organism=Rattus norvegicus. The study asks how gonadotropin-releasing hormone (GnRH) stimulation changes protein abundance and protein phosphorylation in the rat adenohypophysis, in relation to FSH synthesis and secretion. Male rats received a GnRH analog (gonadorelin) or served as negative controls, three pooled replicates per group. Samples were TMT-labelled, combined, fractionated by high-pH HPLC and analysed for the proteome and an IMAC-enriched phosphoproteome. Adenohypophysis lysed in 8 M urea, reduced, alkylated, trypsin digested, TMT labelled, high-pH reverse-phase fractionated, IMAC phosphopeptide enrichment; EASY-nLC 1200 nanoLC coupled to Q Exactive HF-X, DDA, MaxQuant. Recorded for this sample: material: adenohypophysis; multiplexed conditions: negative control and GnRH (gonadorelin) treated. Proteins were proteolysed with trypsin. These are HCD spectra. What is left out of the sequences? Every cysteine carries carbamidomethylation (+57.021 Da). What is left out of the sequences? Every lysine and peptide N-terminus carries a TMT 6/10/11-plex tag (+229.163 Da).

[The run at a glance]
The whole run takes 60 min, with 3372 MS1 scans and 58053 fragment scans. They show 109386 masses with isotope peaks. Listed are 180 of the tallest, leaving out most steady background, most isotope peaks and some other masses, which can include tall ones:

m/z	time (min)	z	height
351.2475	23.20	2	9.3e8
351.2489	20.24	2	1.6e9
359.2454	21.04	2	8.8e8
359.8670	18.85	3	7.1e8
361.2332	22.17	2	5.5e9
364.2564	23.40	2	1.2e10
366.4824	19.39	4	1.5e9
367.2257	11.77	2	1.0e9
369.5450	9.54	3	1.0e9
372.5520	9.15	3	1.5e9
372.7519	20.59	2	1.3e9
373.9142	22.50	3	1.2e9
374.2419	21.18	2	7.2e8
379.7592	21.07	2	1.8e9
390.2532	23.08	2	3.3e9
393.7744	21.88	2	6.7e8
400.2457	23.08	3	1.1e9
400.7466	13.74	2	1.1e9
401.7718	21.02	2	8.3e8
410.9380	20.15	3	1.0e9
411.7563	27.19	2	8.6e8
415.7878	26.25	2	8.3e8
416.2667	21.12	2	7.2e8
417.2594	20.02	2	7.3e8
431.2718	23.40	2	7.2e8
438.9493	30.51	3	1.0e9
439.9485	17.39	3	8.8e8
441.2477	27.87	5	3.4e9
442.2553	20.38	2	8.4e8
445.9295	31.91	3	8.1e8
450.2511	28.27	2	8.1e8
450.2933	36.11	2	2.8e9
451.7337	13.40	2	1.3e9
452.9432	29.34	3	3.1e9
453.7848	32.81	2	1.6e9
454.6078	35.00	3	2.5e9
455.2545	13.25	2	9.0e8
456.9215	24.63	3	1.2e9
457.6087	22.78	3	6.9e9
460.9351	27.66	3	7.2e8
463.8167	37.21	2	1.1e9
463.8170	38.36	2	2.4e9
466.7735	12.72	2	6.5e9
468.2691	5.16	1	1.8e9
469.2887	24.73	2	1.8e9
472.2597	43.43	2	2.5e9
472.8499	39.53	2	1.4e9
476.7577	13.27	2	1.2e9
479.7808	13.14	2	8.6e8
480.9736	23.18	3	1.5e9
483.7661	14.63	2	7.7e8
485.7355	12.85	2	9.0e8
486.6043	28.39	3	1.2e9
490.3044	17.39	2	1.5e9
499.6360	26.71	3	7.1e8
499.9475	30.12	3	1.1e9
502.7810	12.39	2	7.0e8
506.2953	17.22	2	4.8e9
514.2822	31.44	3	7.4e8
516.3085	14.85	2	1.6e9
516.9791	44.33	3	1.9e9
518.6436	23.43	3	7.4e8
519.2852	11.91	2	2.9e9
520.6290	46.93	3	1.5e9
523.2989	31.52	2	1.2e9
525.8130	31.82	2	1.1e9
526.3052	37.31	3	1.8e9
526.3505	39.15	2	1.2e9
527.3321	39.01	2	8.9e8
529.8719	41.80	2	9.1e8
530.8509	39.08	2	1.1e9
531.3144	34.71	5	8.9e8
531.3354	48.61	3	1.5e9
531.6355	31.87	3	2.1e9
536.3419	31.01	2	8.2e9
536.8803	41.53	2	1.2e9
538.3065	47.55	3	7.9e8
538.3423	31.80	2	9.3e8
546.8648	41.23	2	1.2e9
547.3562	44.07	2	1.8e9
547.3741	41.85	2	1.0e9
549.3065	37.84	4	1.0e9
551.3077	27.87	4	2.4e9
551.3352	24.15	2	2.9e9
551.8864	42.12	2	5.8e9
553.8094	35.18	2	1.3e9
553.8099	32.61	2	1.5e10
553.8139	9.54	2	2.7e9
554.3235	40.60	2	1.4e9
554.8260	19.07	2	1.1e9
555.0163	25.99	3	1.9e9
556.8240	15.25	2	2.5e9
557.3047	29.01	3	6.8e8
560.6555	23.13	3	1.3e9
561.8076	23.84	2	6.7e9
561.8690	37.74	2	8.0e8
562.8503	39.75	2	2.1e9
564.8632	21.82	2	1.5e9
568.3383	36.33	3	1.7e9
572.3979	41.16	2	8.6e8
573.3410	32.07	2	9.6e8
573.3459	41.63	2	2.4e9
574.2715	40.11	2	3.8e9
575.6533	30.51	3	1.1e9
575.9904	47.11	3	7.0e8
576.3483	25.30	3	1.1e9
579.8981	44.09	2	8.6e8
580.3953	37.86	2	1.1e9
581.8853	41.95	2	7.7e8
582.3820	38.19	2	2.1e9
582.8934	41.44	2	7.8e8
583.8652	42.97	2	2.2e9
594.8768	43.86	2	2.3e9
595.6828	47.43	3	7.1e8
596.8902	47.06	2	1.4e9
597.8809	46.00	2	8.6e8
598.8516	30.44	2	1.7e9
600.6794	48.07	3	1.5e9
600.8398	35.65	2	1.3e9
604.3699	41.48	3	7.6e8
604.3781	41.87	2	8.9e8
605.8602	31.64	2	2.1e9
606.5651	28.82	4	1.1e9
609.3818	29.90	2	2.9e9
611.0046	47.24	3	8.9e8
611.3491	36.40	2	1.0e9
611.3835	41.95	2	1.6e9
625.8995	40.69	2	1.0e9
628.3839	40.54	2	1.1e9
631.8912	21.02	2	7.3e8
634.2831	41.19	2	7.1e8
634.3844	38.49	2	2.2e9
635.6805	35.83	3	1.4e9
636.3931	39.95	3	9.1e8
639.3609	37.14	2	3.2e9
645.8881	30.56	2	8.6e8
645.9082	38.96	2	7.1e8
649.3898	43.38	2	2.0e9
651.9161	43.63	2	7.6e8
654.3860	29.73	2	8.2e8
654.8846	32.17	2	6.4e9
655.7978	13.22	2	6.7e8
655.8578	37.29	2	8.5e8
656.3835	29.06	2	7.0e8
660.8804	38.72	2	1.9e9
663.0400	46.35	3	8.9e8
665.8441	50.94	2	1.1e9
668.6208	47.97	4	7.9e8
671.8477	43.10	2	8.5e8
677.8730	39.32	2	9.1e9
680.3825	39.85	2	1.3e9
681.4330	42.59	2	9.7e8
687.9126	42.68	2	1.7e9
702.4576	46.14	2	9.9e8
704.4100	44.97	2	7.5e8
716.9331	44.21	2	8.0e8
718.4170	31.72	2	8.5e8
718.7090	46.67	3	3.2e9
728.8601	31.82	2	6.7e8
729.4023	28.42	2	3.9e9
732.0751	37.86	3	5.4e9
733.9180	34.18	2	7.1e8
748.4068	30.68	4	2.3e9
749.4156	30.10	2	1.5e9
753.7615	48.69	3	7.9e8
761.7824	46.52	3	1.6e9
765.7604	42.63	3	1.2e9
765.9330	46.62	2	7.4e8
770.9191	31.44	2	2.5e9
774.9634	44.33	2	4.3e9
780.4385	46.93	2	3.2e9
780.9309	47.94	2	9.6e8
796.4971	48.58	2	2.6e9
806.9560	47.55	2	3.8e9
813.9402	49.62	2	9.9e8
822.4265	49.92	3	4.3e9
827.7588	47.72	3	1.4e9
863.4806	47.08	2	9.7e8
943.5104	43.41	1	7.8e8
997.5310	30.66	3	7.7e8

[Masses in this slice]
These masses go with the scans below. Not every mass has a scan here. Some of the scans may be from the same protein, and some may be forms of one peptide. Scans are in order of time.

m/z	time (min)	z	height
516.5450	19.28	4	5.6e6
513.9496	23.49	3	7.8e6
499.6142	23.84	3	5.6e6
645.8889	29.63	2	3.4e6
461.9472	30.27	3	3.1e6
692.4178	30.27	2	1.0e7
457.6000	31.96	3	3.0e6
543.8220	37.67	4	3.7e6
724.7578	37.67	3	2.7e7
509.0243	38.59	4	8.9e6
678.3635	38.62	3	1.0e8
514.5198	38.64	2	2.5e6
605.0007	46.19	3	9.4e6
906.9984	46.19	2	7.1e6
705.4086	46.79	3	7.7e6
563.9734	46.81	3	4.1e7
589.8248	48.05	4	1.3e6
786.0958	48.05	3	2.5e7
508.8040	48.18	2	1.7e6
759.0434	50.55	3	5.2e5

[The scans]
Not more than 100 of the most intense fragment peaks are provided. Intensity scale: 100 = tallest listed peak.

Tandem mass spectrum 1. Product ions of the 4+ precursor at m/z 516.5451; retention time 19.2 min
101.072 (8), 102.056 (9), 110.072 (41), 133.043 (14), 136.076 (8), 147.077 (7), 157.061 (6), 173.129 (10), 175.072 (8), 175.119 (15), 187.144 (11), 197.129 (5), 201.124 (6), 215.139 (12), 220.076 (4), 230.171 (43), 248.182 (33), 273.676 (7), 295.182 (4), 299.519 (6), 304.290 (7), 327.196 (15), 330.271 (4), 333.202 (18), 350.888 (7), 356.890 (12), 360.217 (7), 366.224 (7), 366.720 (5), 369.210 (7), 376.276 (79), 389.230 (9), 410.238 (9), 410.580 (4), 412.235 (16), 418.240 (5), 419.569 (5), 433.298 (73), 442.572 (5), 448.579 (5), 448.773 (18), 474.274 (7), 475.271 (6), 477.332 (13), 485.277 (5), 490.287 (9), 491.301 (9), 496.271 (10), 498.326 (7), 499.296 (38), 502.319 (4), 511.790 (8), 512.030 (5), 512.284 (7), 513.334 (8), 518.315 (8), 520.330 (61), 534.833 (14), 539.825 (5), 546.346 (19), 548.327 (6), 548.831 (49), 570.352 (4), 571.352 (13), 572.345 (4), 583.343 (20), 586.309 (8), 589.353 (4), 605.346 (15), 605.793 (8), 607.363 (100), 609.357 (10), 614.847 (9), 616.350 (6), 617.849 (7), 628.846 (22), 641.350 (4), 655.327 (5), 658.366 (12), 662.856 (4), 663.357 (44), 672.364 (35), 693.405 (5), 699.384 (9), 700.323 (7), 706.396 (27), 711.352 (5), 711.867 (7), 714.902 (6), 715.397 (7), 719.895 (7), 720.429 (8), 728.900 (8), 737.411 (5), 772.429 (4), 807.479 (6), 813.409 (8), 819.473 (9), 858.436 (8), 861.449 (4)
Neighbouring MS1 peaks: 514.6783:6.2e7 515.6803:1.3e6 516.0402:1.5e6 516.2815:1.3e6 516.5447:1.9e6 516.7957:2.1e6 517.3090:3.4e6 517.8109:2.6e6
Marked peaks:
  110.07 imm. H
  133.04 imm. C(cam)
  147.08 internal SS-CO
  157.06 internal SS-H2O
  173.13 internal TV-CO
  175.07 internal SS
  201.12 internal TV
  230.17 tag ion
  295.18 y4-H2O++
  299.52 b4+++
  333.20 b5+++
  366.22 b6+++
  376.28 y1
  419.57 b7+++
  433.30 y2
  448.58 b8+++
  448.77 b4++
  490.29 b5-H2O++
  499.30 b5++
  502.32 y3-H2O
  512.28 p-NH3++++
  520.33 y3
  539.83 b6-H2O++
  548.83 b6++
  589.35 y4-H2O
  607.36 y4
  628.85 b7++
  663.36 b8-H2O++
  672.36 b8++
  719.90 b9-H2O++
  728.90 b9++
  807.48 y6
Candidates, best first:
#1 GHKDTVCSLSSGK | 99%
From: Phospholipase A-2-activating protein (Plaa, P54319)

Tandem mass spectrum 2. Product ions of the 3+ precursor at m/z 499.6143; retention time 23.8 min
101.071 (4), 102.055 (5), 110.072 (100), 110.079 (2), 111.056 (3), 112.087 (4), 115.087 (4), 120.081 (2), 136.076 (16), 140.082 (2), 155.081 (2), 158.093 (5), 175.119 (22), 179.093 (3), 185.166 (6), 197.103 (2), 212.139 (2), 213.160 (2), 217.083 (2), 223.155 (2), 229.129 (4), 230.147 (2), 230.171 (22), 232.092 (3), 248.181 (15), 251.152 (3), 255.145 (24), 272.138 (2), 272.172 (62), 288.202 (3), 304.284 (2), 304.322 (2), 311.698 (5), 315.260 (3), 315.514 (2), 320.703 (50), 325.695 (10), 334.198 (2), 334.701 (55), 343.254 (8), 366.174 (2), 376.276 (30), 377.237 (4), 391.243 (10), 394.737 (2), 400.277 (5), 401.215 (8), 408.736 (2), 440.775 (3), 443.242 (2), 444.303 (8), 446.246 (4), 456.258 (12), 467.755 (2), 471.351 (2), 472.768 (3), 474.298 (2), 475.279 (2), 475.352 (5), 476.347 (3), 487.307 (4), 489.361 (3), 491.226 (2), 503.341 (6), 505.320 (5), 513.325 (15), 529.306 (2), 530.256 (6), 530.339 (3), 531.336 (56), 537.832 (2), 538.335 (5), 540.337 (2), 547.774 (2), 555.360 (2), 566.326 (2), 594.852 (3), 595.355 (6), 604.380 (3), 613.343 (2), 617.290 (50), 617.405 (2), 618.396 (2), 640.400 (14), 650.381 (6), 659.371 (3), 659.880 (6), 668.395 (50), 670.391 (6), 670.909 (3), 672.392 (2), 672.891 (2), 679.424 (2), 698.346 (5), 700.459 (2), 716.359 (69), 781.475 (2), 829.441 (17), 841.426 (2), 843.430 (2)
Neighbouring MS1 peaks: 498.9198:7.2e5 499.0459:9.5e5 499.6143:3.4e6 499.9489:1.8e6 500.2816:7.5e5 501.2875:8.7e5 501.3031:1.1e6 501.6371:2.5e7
Marked peaks:
  102.06 imm. E
  110.07 imm. H
  112.09 imm. R-NH3
  158.09 y1-NH3
  175.12 y1
  185.17 internal IV-CO
  213.16 internal IV
  217.08 internal SE
  223.16 internal HI-CO
  230.17 tag ion
  251.15 internal HI
  255.15 y2-NH3
  272.17 y2
  315.26 a1
  325.70 b4-H2O++
  334.70 b4++
  343.25 b1
  391.24 b5++
  401.22 y3
  440.78 b6++
  444.30 b2
  503.34 a3
  513.33 b3-H2O
  530.26 y4
  531.34 b3
  617.29 y5
  640.40 a4
  650.38 b4-H2O
  668.40 b4
  698.35 y6-H2O
  716.36 y6
  781.48 b5
  829.44 y7
Candidates, best first:
#1 ITSHIVSEEPR | 99%
From: dolichyl-phosphate-mannose--protein mannosyltransferase (Tmtc1, A0ABK0LJ67)

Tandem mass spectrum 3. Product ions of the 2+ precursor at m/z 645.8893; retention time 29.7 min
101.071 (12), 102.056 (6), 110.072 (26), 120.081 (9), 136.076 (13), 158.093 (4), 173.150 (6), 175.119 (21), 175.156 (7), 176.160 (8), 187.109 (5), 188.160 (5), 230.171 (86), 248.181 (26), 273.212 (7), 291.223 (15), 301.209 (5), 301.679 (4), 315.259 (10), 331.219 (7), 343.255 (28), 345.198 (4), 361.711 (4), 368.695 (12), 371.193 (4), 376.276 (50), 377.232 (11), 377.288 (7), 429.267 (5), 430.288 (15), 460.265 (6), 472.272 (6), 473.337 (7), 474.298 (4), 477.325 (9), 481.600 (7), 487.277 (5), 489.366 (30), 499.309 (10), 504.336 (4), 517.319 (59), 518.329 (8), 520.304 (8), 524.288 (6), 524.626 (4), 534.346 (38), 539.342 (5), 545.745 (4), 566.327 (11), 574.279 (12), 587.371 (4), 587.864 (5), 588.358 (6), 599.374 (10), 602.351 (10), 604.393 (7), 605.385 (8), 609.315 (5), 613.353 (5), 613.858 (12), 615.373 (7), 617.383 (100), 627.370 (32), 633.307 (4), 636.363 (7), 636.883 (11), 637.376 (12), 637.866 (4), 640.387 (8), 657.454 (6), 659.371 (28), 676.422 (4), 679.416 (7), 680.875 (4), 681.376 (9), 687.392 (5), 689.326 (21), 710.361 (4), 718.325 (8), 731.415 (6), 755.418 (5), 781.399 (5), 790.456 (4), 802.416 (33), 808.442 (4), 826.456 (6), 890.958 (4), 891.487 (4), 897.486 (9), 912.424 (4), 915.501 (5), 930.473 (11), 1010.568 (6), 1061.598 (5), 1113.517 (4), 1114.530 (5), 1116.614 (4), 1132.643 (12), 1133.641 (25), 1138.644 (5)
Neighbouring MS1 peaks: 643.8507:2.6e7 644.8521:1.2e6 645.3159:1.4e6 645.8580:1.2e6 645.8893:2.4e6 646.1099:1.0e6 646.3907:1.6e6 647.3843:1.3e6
Marked peaks:
  102.06 imm. E
  230.17 tag ion
  331.22 b1
  376.28 y1
  460.27 b2
  472.27 y6-NH3++
  489.37 y2
  587.37 y3-NH3
  604.39 y3
  636.88 p-H2O++
  637.38 p-NH3++
  687.39 b4
  802.42 b5
  897.49 b6-H2O
  915.50 b6
Candidates, best first:
#1 TENIDIK | 60%
#2 LTNEDIK | 30%
More than one sequence is compatible with the scan.
From: Geranylgeranyl pyrophosphate synthase (Ggps1, Q6F596), if the peptide is right
Another precursor seems to contribute: AADSDLQITNAQTK [z=3] - y2 477.33, b3 487.28, y3 605.39, y4 676.42, b7 930.47

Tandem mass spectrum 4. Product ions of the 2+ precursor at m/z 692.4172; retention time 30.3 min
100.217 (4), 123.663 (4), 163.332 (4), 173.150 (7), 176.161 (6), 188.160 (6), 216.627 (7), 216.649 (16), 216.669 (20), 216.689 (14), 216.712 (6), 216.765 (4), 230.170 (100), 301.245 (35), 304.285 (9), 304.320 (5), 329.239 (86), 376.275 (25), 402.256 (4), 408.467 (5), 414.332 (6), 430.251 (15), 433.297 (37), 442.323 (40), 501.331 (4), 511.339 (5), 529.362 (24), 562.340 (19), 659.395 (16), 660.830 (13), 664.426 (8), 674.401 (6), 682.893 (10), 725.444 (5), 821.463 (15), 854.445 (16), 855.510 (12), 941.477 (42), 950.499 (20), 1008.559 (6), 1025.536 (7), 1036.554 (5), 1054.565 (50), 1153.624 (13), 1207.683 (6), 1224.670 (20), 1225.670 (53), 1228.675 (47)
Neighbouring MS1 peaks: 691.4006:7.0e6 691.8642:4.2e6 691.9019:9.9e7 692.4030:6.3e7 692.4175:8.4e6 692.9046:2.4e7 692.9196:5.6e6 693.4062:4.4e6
Marked peaks:
  230.17 tag ion
  376.28 y1
  402.26 a2
  430.25 b2
  562.34 y3
  659.40 y4
  725.44 b5
  855.51 y6
  1008.56 b8
Candidates, best first:
#1 AEVPVPADK | 90%
From: Angel homolog 2 (Angel2, F1LT13)
Another precursor seems to contribute: VISYEEGK [z=2] - y2 433.30, b2 442.32, b5 821.46, y5 854.45, y6 941.48, b6 950.50, y7 1054.57

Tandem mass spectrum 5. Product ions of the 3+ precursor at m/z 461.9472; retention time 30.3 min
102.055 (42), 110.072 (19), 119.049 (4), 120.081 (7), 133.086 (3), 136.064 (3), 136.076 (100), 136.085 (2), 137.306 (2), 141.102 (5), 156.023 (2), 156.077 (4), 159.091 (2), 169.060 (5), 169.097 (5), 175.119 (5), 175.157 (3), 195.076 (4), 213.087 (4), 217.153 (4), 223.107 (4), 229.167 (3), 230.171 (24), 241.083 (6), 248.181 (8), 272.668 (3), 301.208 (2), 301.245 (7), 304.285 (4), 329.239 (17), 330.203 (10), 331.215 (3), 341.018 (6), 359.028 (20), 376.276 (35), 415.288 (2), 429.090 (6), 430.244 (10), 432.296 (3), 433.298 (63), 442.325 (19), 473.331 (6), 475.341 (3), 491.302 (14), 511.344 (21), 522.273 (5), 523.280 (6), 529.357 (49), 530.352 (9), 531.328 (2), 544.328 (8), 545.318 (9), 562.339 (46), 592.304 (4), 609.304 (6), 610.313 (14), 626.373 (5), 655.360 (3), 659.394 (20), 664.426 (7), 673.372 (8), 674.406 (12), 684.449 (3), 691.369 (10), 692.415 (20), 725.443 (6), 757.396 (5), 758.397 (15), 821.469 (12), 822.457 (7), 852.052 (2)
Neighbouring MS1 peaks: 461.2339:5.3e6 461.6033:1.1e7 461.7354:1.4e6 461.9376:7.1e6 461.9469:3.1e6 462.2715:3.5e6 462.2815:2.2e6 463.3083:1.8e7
The same neutral mass as scan 4, in a different charge state and at about the same time. The peaks in common include scan 4's b2, b5, y1, y3 and y4.
Marked peaks:
  102.06 imm. E
  230.17 tag ion
  272.67 y3-H2O++
  301.21 b1
  330.20 y4++
  376.28 y1
  430.24 b2
  491.30 y2
  544.33 y3-H2O
  545.32 y3-NH3
  562.34 y3
  626.37 b4
  659.39 y4
  692.42 p++
  725.44 b5
Candidates, best first:
#1 AEVPVPADK | 99%
From: Angel homolog 2 (Angel2, F1LT13)

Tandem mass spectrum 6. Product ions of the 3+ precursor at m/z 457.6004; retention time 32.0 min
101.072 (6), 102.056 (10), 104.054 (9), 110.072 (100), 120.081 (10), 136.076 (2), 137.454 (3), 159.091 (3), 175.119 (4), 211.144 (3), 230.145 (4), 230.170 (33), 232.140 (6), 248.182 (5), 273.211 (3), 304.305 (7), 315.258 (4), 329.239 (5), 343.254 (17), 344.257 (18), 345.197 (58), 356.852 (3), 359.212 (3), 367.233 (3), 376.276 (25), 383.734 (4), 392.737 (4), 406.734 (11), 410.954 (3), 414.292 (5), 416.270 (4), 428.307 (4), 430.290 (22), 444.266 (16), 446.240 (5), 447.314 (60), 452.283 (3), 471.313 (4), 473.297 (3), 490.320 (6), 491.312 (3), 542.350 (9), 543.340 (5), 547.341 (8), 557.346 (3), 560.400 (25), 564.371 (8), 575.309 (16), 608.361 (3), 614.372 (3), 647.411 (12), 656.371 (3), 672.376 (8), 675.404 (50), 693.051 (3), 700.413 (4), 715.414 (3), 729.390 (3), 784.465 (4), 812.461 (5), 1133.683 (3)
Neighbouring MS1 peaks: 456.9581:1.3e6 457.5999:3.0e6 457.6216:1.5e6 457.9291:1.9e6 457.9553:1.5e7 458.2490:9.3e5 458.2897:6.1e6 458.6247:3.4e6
Marked peaks:
  102.06 imm. E
  175.12 y1
  230.17 tag ion
  232.14 y2
  329.24 b1
  428.31 b2
  446.24 y4
  557.35 b3
  614.37 b4
  656.37 y6
  715.41 b5
  812.46 b6
Candidates, best first:
#1 VVEGTPLVDGR | 90%
From: Delta(14)-sterol reductase LBR (Lbr, O08984)

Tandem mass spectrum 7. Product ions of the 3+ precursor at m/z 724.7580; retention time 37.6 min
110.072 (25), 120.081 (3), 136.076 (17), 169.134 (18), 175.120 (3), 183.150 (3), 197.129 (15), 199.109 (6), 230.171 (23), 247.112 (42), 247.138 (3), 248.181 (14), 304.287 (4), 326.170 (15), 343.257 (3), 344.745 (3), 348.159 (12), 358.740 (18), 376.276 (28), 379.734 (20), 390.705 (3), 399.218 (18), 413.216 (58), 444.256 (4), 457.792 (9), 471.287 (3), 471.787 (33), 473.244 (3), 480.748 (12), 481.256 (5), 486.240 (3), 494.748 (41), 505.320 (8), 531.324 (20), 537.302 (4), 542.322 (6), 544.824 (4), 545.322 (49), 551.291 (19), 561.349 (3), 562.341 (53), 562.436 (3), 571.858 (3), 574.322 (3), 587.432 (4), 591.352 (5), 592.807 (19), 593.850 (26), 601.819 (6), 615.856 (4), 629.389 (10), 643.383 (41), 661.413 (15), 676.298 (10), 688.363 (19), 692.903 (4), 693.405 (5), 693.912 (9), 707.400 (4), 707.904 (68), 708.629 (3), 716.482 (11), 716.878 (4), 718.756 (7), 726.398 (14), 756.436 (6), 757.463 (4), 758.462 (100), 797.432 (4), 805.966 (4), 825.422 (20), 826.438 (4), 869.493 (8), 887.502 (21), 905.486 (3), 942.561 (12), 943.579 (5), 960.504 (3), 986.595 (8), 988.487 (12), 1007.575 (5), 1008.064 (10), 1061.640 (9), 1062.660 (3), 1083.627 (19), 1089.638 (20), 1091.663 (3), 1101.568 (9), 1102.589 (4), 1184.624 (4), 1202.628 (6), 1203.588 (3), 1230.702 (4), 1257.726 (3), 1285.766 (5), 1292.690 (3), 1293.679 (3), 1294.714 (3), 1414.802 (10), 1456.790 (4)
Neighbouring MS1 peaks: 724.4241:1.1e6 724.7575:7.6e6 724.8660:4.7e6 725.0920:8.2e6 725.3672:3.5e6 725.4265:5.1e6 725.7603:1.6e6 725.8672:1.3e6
Marked peaks:
  120.08 imm. F
  169.13 internal PV-CO
  197.13 internal PV
  230.17 tag ion
  326.17 internal PVE
  358.74 b2++
  376.28 y1
  379.73 y5++
  444.26 y6++
  471.79 b4++
  473.24 internal EFPV
  505.32 y2
  542.32 y8++
  545.32 b5++
  562.34 y3
  587.43 b1
  593.85 b6++
  615.86 y9++
  643.38 b7++
  661.41 y4
  707.90 b8++
  718.76 p-H2O+++
  756.44 b9++
  758.46 y5
  805.97 b10++
  869.49 y6-H2O
  887.50 y6
  942.56 b4
  1061.64 a5
  1083.63 y8
  1089.64 b5
  1230.70 y9
  1285.77 b7
  1414.80 b8
  1456.79 y11
Candidates, best first:
#1 KEPEFPVEPVGEK | 99%
From: Rho-associated protein kinase 2 (Rock2, Q62868)

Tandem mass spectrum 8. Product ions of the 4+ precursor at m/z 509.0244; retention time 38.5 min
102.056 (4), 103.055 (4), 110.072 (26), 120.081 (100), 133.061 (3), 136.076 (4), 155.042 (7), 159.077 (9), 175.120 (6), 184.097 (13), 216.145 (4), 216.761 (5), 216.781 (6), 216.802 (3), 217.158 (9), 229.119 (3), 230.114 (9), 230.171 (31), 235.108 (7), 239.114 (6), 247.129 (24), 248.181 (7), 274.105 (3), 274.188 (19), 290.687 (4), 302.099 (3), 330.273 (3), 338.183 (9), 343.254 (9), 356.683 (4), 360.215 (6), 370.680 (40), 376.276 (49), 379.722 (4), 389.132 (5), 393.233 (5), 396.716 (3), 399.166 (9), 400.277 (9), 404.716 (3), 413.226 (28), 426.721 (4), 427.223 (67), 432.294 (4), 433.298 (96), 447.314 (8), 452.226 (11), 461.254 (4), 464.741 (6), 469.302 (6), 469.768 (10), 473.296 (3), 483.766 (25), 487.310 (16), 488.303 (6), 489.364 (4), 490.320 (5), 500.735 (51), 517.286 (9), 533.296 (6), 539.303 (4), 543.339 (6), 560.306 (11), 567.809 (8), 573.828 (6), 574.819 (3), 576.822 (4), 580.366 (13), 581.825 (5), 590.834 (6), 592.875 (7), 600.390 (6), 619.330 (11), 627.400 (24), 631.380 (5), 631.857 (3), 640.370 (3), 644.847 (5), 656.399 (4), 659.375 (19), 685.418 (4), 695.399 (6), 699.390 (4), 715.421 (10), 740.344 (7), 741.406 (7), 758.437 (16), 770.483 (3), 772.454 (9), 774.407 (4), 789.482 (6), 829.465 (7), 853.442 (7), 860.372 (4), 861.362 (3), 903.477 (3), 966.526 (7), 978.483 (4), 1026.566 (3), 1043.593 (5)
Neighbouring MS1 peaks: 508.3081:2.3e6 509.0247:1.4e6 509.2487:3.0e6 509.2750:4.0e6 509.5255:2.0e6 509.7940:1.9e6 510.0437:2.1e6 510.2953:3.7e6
Marked peaks:
  110.07 imm. H
  120.08 imm. F
  159.08 internal SA
  230.17 tag ion
  274.11 internal SAD
  290.69 y3++
  302.10 internal ADD
  370.68 b5++
  376.28 y1
  389.13 internal SADD
  396.72 y5-H2O++
  427.22 b6++
  433.30 y2
  483.77 b7++
  533.30 b8++
  567.81 b9-H2O++
  576.82 b9++
  580.37 y3
  581.83 y9-H2O++
  590.83 y9++
  695.40 y4
  740.34 b5
  853.44 b6
  966.53 b7
Candidates, best first:
#1 SHDGNLLVSADDFGK | 99%
From: Echinoderm microtubule-associated protein-like 2 (Eml2, Q6P6T4)

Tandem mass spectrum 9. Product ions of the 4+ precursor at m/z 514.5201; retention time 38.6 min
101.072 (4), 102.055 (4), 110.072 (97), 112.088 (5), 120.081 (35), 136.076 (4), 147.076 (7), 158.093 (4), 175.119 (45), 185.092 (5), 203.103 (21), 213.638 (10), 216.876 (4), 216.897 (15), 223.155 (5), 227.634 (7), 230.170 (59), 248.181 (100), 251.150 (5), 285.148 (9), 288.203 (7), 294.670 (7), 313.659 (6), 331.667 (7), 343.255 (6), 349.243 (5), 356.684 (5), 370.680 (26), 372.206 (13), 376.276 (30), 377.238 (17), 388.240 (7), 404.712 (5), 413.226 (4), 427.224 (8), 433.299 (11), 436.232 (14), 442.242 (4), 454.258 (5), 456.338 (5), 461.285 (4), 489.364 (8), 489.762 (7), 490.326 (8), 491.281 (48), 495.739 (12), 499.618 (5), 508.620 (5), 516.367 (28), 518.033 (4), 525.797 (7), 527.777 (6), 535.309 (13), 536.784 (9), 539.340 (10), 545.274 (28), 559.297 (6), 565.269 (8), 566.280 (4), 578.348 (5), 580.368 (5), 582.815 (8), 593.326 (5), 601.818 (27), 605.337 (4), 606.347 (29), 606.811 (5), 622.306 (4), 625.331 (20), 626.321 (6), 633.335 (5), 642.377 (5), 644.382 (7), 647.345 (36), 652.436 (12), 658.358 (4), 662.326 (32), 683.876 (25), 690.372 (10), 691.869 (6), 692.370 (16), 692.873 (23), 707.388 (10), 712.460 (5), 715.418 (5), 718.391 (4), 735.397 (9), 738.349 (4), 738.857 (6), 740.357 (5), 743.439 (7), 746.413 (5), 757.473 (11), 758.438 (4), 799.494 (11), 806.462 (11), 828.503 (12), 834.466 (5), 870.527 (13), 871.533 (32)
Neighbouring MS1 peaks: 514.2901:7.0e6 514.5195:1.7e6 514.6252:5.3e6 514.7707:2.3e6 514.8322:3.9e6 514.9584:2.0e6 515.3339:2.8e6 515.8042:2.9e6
Compared with scan 8, the neutral mass is about 21.98 Da heavier. The peaks in common include that scan's b5, b5++, b6++, y1, y2 and y3. Moved by the same mass, divided by the ion's charge: scan 8's y9++ to 601.82.
Marked peaks:
  110.07 imm. H
  120.08 imm. F
  227.63 b2++
  230.17 tag ion
  285.15 b3++
  313.66 b4++
  370.68 b5++
  376.28 y1
  427.22 b6++
  433.30 y2
  454.26 b2
  495.74 y7++
  545.27 y8++
  580.37 y3
  601.82 y9++
  626.32 b4
  658.36 y10++
  738.35 b12++
  738.86 b12++ 13C
  740.36 b5
Candidates, best first:
#1 SHDGNLLVSADDFGK + a sodium ion in place of a proton (+21.982 Da) (site open) | 90%
From: Echinoderm microtubule-associated protein-like 2 (Eml2, Q6P6T4)

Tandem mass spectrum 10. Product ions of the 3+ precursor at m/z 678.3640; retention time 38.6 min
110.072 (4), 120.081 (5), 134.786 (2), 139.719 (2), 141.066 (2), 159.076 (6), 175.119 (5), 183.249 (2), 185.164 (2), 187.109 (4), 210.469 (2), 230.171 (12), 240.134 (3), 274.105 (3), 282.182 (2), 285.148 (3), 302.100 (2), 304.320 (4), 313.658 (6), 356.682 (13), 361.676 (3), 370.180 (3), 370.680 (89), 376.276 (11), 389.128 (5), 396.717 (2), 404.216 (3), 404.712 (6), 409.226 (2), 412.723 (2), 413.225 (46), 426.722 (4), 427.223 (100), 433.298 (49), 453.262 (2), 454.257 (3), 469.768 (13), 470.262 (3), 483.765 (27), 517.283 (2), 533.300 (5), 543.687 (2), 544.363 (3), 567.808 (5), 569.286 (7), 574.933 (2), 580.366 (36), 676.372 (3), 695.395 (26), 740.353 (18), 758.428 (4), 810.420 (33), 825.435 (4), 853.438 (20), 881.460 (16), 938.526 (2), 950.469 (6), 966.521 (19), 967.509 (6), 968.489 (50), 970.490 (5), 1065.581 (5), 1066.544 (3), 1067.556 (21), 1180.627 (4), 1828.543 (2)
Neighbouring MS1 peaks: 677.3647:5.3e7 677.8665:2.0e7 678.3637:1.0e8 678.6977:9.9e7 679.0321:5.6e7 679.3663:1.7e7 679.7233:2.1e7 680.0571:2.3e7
Same neutral mass as scan 8, in a different charge state and at about the same time. Shared peaks include that scan's b6++, b7, b7++, b8++, y1, y2, y3 and y4.
Marked peaks:
  110.07 imm. H
  120.08 imm. F
  141.07 internal SA-H2O
  159.08 internal SA
  187.11 internal VS
  230.17 tag ion
  274.11 internal SAD
  285.15 b3++
  302.10 internal ADD
  313.66 b4++
  361.68 b5-H2O++
  370.68 b5++
  376.28 y1
  389.13 internal SADD
  427.22 b6++
  433.30 y2
  454.26 b2
  483.77 b7++
  533.30 b8++
  567.81 b9-H2O++
  569.29 b3
  580.37 y3
  695.40 y4
  740.35 b5
  810.42 y5
  853.44 b6
  881.46 y6
  938.53 a7
  966.52 b7
  968.49 y7
  1065.58 b8
  1067.56 y8
Candidates, best first:
#1 SHDGNLLVSADDFGK | 99%
From: Echinoderm microtubule-associated protein-like 2 (Eml2, Q6P6T4)

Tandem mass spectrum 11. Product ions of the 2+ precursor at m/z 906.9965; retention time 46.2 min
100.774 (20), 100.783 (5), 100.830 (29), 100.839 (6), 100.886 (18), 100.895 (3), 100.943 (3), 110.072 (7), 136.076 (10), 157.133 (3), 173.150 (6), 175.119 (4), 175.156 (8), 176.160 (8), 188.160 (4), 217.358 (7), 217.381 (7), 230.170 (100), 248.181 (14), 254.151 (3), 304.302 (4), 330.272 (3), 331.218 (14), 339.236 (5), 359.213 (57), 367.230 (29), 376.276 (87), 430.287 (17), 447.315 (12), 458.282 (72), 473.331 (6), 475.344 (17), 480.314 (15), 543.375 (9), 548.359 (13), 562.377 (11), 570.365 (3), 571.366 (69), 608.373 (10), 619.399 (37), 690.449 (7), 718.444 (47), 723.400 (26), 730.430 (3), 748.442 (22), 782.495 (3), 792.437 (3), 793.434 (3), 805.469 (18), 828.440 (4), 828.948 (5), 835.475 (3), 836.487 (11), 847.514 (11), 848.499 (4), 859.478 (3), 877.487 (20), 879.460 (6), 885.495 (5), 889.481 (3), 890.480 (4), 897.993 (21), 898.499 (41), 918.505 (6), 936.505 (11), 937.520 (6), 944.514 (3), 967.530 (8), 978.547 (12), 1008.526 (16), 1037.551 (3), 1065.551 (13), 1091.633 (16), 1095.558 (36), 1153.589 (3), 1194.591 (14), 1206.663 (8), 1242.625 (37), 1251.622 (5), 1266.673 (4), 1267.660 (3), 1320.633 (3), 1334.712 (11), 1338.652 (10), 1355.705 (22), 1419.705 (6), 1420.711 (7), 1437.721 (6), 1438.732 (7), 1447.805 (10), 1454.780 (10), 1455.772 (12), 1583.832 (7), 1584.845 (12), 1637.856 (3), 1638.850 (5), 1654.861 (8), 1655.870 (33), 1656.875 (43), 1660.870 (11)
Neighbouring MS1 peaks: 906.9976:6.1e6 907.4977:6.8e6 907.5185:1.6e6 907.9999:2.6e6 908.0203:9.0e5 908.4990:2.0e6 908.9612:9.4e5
Marked peaks:
  230.17 tag ion
  331.22 a1
  359.21 b1
  376.28 y1
  430.29 a2
  458.28 b2
  475.34 y2
  543.38 a3
  562.38 y3
  571.37 b3
  619.40 y4
  730.43 y5-H2O
  748.44 y5
  805.47 b5
  859.48 y6-H2O
  877.49 y6
  897.99 p-H2O++
  898.50 p-H2O++ 13C
  918.51 b6-H2O
  936.51 b6
  1008.53 y7
  1037.55 a7
  1065.55 b7
  1095.56 y8
  1194.59 b8
  1242.63 y9
  1251.62 b9
  1320.63 b10-H2O
  1338.65 b10
  1355.71 y10
  1419.71 b11-H2O
  1420.71 b11-H2O 13C
  1437.72 b11
  1438.73 b11 13C
  1454.78 y11
  1455.77 y11 13C
Candidates, best first:
#1 EVIFSMEEGSVK | 99%
From: Echinoderm microtubule-associated protein-like 2 (Eml2, Q6P6T4)

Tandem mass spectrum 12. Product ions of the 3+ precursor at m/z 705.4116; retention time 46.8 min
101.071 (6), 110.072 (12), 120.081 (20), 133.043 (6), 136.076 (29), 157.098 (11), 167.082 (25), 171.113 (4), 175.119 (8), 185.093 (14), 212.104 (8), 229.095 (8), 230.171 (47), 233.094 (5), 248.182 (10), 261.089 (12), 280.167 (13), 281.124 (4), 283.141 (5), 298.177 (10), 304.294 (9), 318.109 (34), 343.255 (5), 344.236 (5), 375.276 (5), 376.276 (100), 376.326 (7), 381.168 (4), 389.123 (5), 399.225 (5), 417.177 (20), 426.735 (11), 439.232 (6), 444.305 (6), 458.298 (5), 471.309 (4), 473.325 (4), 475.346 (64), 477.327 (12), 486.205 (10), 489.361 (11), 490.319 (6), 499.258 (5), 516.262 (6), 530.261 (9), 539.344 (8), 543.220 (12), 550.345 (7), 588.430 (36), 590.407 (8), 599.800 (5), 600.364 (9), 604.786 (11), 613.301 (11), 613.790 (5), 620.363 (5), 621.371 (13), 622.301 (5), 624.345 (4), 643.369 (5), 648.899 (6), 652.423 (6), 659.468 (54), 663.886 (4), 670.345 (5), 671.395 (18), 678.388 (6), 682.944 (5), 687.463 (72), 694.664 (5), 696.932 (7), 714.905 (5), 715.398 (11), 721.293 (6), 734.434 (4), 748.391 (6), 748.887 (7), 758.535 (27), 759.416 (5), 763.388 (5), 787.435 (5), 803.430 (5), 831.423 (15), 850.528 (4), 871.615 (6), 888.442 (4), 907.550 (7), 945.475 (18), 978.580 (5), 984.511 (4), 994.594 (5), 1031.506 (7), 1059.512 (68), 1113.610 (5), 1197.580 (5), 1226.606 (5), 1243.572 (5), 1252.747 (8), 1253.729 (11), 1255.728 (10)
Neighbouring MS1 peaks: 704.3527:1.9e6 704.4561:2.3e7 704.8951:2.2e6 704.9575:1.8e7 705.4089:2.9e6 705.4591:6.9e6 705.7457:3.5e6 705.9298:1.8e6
Marked peaks:
  101.07 imm. Q
  133.04 imm. C(cam)
  229.10 internal GGN
  230.17 tag ion
  280.17 internal PSL-H2O
  298.18 internal PSL
  376.28 y1
  389.12 internal CGGN
  471.31 b2
  475.35 y2
  588.43 y3
  600.36 b3
  659.47 y4
  671.40 b4
  758.54 y5
  803.43 a5
  831.42 b5
  871.62 y6
  888.44 b6
  945.48 b7
  1059.51 b8
Candidates, best first:
#1 QIEACGGNPSLVALVK | 90%
From: Geranylgeranyl pyrophosphate synthase (Ggps1, Q6F596)

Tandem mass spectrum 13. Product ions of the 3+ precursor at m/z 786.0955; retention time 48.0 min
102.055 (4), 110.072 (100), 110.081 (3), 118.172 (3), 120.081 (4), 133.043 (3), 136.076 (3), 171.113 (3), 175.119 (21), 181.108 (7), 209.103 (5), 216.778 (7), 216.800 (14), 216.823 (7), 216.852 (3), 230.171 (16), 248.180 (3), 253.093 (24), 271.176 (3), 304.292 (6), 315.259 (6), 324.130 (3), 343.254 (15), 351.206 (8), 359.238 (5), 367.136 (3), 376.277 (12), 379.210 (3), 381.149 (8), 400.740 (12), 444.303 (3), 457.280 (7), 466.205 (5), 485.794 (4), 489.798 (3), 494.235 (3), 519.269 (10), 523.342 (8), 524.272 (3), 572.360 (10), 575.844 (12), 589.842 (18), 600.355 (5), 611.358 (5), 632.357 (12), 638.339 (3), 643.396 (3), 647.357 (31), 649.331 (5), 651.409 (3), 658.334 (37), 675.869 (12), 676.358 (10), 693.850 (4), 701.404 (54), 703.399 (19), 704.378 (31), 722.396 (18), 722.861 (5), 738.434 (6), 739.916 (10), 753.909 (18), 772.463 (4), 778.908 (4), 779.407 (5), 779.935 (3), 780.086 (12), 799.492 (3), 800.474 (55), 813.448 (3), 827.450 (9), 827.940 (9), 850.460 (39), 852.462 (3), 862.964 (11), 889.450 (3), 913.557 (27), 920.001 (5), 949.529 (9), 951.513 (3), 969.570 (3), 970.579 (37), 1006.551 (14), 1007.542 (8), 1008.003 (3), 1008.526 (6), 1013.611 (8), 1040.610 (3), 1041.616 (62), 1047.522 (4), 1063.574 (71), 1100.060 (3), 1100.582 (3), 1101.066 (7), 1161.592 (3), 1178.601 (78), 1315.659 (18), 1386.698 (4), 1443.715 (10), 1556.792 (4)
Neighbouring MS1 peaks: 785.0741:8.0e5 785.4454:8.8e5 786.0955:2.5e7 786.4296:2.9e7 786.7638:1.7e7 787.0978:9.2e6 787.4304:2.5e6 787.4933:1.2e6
Marked peaks:
  102.06 imm. E
  110.07 imm. H
  120.08 imm. F
  133.04 imm. C(cam)
  171.11 internal LG
  175.12 y1
  181.11 internal AH-CO
  209.10 internal AH
  230.17 tag ion
  253.09 internal HD
  271.18 y2-NH3
  315.26 a1
  324.13 internal AHD
  343.25 b1
  359.24 y3
  367.14 internal HDGG
  379.21 internal LGAH
  444.30 b2
  519.27 y4
  572.36 b3
  589.84 b9++
  632.36 y5
  647.36 b10++
  649.33 y12-H2O++
  658.33 y12++
  675.87 b11++
  693.85 y13++
  701.40 b4
  703.40 y6
  704.38 b12++
  753.91 b13++
  778.91 y15++
  779.41 y15++ 13C
  780.09 p-H2O+++
  800.47 b5
  827.45 b14++
  850.46 y7
  862.96 b15++
  913.56 b6
  949.53 y8
  970.58 b7
  1006.55 y9
  1041.62 b8
  1063.57 y10
  1178.60 y11
  1315.66 y12
  1386.70 y13
  1443.72 y14
  1556.79 y15
Candidates, best first:
#1 ITQEVLGAHDGGVFALCALR | 99%
From: Echinoderm microtubule-associated protein-like 2 (Eml2, Q6P6T4)

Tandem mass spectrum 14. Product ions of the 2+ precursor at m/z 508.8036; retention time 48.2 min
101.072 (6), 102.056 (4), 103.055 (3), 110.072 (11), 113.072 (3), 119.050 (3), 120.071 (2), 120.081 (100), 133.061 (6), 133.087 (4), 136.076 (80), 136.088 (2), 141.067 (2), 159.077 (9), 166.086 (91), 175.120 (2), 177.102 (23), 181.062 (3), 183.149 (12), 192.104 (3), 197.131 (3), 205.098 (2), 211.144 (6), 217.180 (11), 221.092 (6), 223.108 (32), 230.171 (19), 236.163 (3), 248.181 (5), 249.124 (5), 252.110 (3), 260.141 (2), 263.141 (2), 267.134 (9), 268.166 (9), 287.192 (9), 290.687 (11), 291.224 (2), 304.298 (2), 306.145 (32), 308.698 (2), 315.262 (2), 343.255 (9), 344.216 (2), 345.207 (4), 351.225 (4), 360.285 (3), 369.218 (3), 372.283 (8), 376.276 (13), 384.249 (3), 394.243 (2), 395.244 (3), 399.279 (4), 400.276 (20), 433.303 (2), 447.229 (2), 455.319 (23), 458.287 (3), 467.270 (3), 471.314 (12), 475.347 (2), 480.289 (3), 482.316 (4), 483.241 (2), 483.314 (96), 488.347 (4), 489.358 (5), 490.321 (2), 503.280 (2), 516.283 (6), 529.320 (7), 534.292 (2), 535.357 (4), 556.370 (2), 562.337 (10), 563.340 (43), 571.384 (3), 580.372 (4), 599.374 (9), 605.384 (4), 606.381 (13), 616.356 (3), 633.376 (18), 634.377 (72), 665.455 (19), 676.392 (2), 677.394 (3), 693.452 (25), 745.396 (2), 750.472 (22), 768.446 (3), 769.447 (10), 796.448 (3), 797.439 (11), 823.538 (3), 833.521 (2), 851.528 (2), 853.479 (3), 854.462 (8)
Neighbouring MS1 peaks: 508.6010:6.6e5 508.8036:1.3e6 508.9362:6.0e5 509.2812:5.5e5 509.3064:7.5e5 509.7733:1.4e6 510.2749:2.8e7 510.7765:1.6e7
Marked peaks:
  120.08 imm. F
  166.09 y1
  230.17 tag ion
  249.12 y2-H2O
  267.13 y2
  268.17 internal PLG
  287.19 b1
  306.15 y3-H2O
  384.25 b2
  455.32 a3
  483.31 b3
  516.28 y5-H2O
  534.29 y5
  580.37 b4
  665.46 a5
  693.45 b5
  750.47 b6
  833.52 b7-H2O
  851.53 b7
Candidates, best first:
#1 GPVPLGTF | 99%
From: Delta(14)-sterol reductase LBR (Lbr, O08984)

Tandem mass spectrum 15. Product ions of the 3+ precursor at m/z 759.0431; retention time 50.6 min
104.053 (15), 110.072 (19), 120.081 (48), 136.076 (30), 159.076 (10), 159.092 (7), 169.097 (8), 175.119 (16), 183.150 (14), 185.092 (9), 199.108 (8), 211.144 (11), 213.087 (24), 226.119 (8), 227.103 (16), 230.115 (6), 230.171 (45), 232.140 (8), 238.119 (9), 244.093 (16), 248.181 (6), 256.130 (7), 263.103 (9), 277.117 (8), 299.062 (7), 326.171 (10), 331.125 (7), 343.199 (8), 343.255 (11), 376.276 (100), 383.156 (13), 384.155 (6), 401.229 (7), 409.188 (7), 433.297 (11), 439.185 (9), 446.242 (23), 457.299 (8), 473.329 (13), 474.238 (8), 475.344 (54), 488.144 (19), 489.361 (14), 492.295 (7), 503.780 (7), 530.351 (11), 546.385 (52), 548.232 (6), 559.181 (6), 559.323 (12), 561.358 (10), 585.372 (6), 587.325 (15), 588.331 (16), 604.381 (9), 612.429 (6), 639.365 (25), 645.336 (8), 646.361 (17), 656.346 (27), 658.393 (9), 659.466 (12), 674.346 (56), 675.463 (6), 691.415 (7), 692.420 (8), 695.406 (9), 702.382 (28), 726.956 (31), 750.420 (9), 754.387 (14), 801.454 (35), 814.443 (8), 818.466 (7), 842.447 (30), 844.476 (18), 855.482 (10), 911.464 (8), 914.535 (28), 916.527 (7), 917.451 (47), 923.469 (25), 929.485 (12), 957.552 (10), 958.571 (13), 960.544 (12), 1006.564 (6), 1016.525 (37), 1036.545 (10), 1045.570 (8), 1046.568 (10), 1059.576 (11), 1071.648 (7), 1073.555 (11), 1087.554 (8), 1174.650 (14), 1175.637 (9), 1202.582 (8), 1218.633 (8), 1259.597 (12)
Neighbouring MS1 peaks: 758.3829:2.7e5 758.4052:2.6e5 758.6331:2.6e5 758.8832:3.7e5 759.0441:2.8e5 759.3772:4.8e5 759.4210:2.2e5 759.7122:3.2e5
Marked peaks:
  120.08 imm. F
  136.08 imm. Y
  175.12 y1
  230.17 tag ion
  232.14 y2
  238.12 internal SPA-H2O
  244.09 internal GN(deam)A
  256.13 internal SPA
  331.13 internal SGN(deam)A
  446.24 a2
  474.24 b2
  492.30 y4
  559.32 a3
  587.33 b3
  639.37 y5
  646.36 a4
  656.35 b4-H2O
  674.35 b4
  754.39 y6
  842.45 b6
  911.46 b7-H2O
  917.45 y7
  929.49 b7
  1016.53 b8
  1087.55 y9
  1202.58 y10
  1259.60 b11
Candidates, best first:
#1 DELSPASSGN(deam)AVYDFFIGR | 90%
From: Delta(14)-sterol reductase LBR (Lbr, O08984)

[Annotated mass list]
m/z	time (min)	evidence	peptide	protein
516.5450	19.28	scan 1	GHKDTVCSLSSGK	Plaa
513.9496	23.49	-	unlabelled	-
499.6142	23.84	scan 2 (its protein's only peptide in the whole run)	ITSHIVSEEPR	Tmtc1 (rests on one peptide)
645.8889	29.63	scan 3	TENIDIK (uncertain)	Ggps1, if the peptide is right
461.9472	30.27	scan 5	AEVPVPADK	Angel2
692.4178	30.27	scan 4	AEVPVPADK	Angel2
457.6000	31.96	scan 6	VVEGTPLVDGR	Lbr
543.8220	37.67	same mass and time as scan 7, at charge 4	KEPEFPVEPVGEK	Rock2
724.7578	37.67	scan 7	KEPEFPVEPVGEK	Rock2
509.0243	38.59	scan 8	SHDGNLLVSADDFGK	Eml2
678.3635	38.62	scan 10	SHDGNLLVSADDFGK	Eml2
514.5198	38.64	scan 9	SHDGNLLVSADDFGK, carrying a sodium ion in place of a proton (+21.982 Da) at an undetermined site	Eml2
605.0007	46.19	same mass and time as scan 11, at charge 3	EVIFSMEEGSVK	Eml2
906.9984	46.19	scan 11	EVIFSMEEGSVK	Eml2
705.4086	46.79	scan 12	QIEACGGNPSLVALVK	Ggps1
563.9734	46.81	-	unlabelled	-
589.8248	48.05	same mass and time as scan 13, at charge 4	ITQEVLGAHDGGVFALCALR	Eml2
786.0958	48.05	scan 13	ITQEVLGAHDGGVFALCALR	Eml2
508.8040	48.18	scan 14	GPVPLGTF	Lbr
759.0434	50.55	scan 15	DELSPASSGN(deam)AVYDFFIGR	Lbr

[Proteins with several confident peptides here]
- Scans 6, 14 and 15: 3 peptides of Delta(14)-sterol reductase LBR (Lbr, O08984). These scans cover residues 195-202, 285-295 and 359-377 of its 620 residues.
- Scans 8, 9, 10, 11 and 13: 3 peptides of Echinoderm microtubule-associated protein-like 2 (Eml2, Q6P6T4). These scans cover residues 11-22, 285-304 and 582-596 of its 649 residues.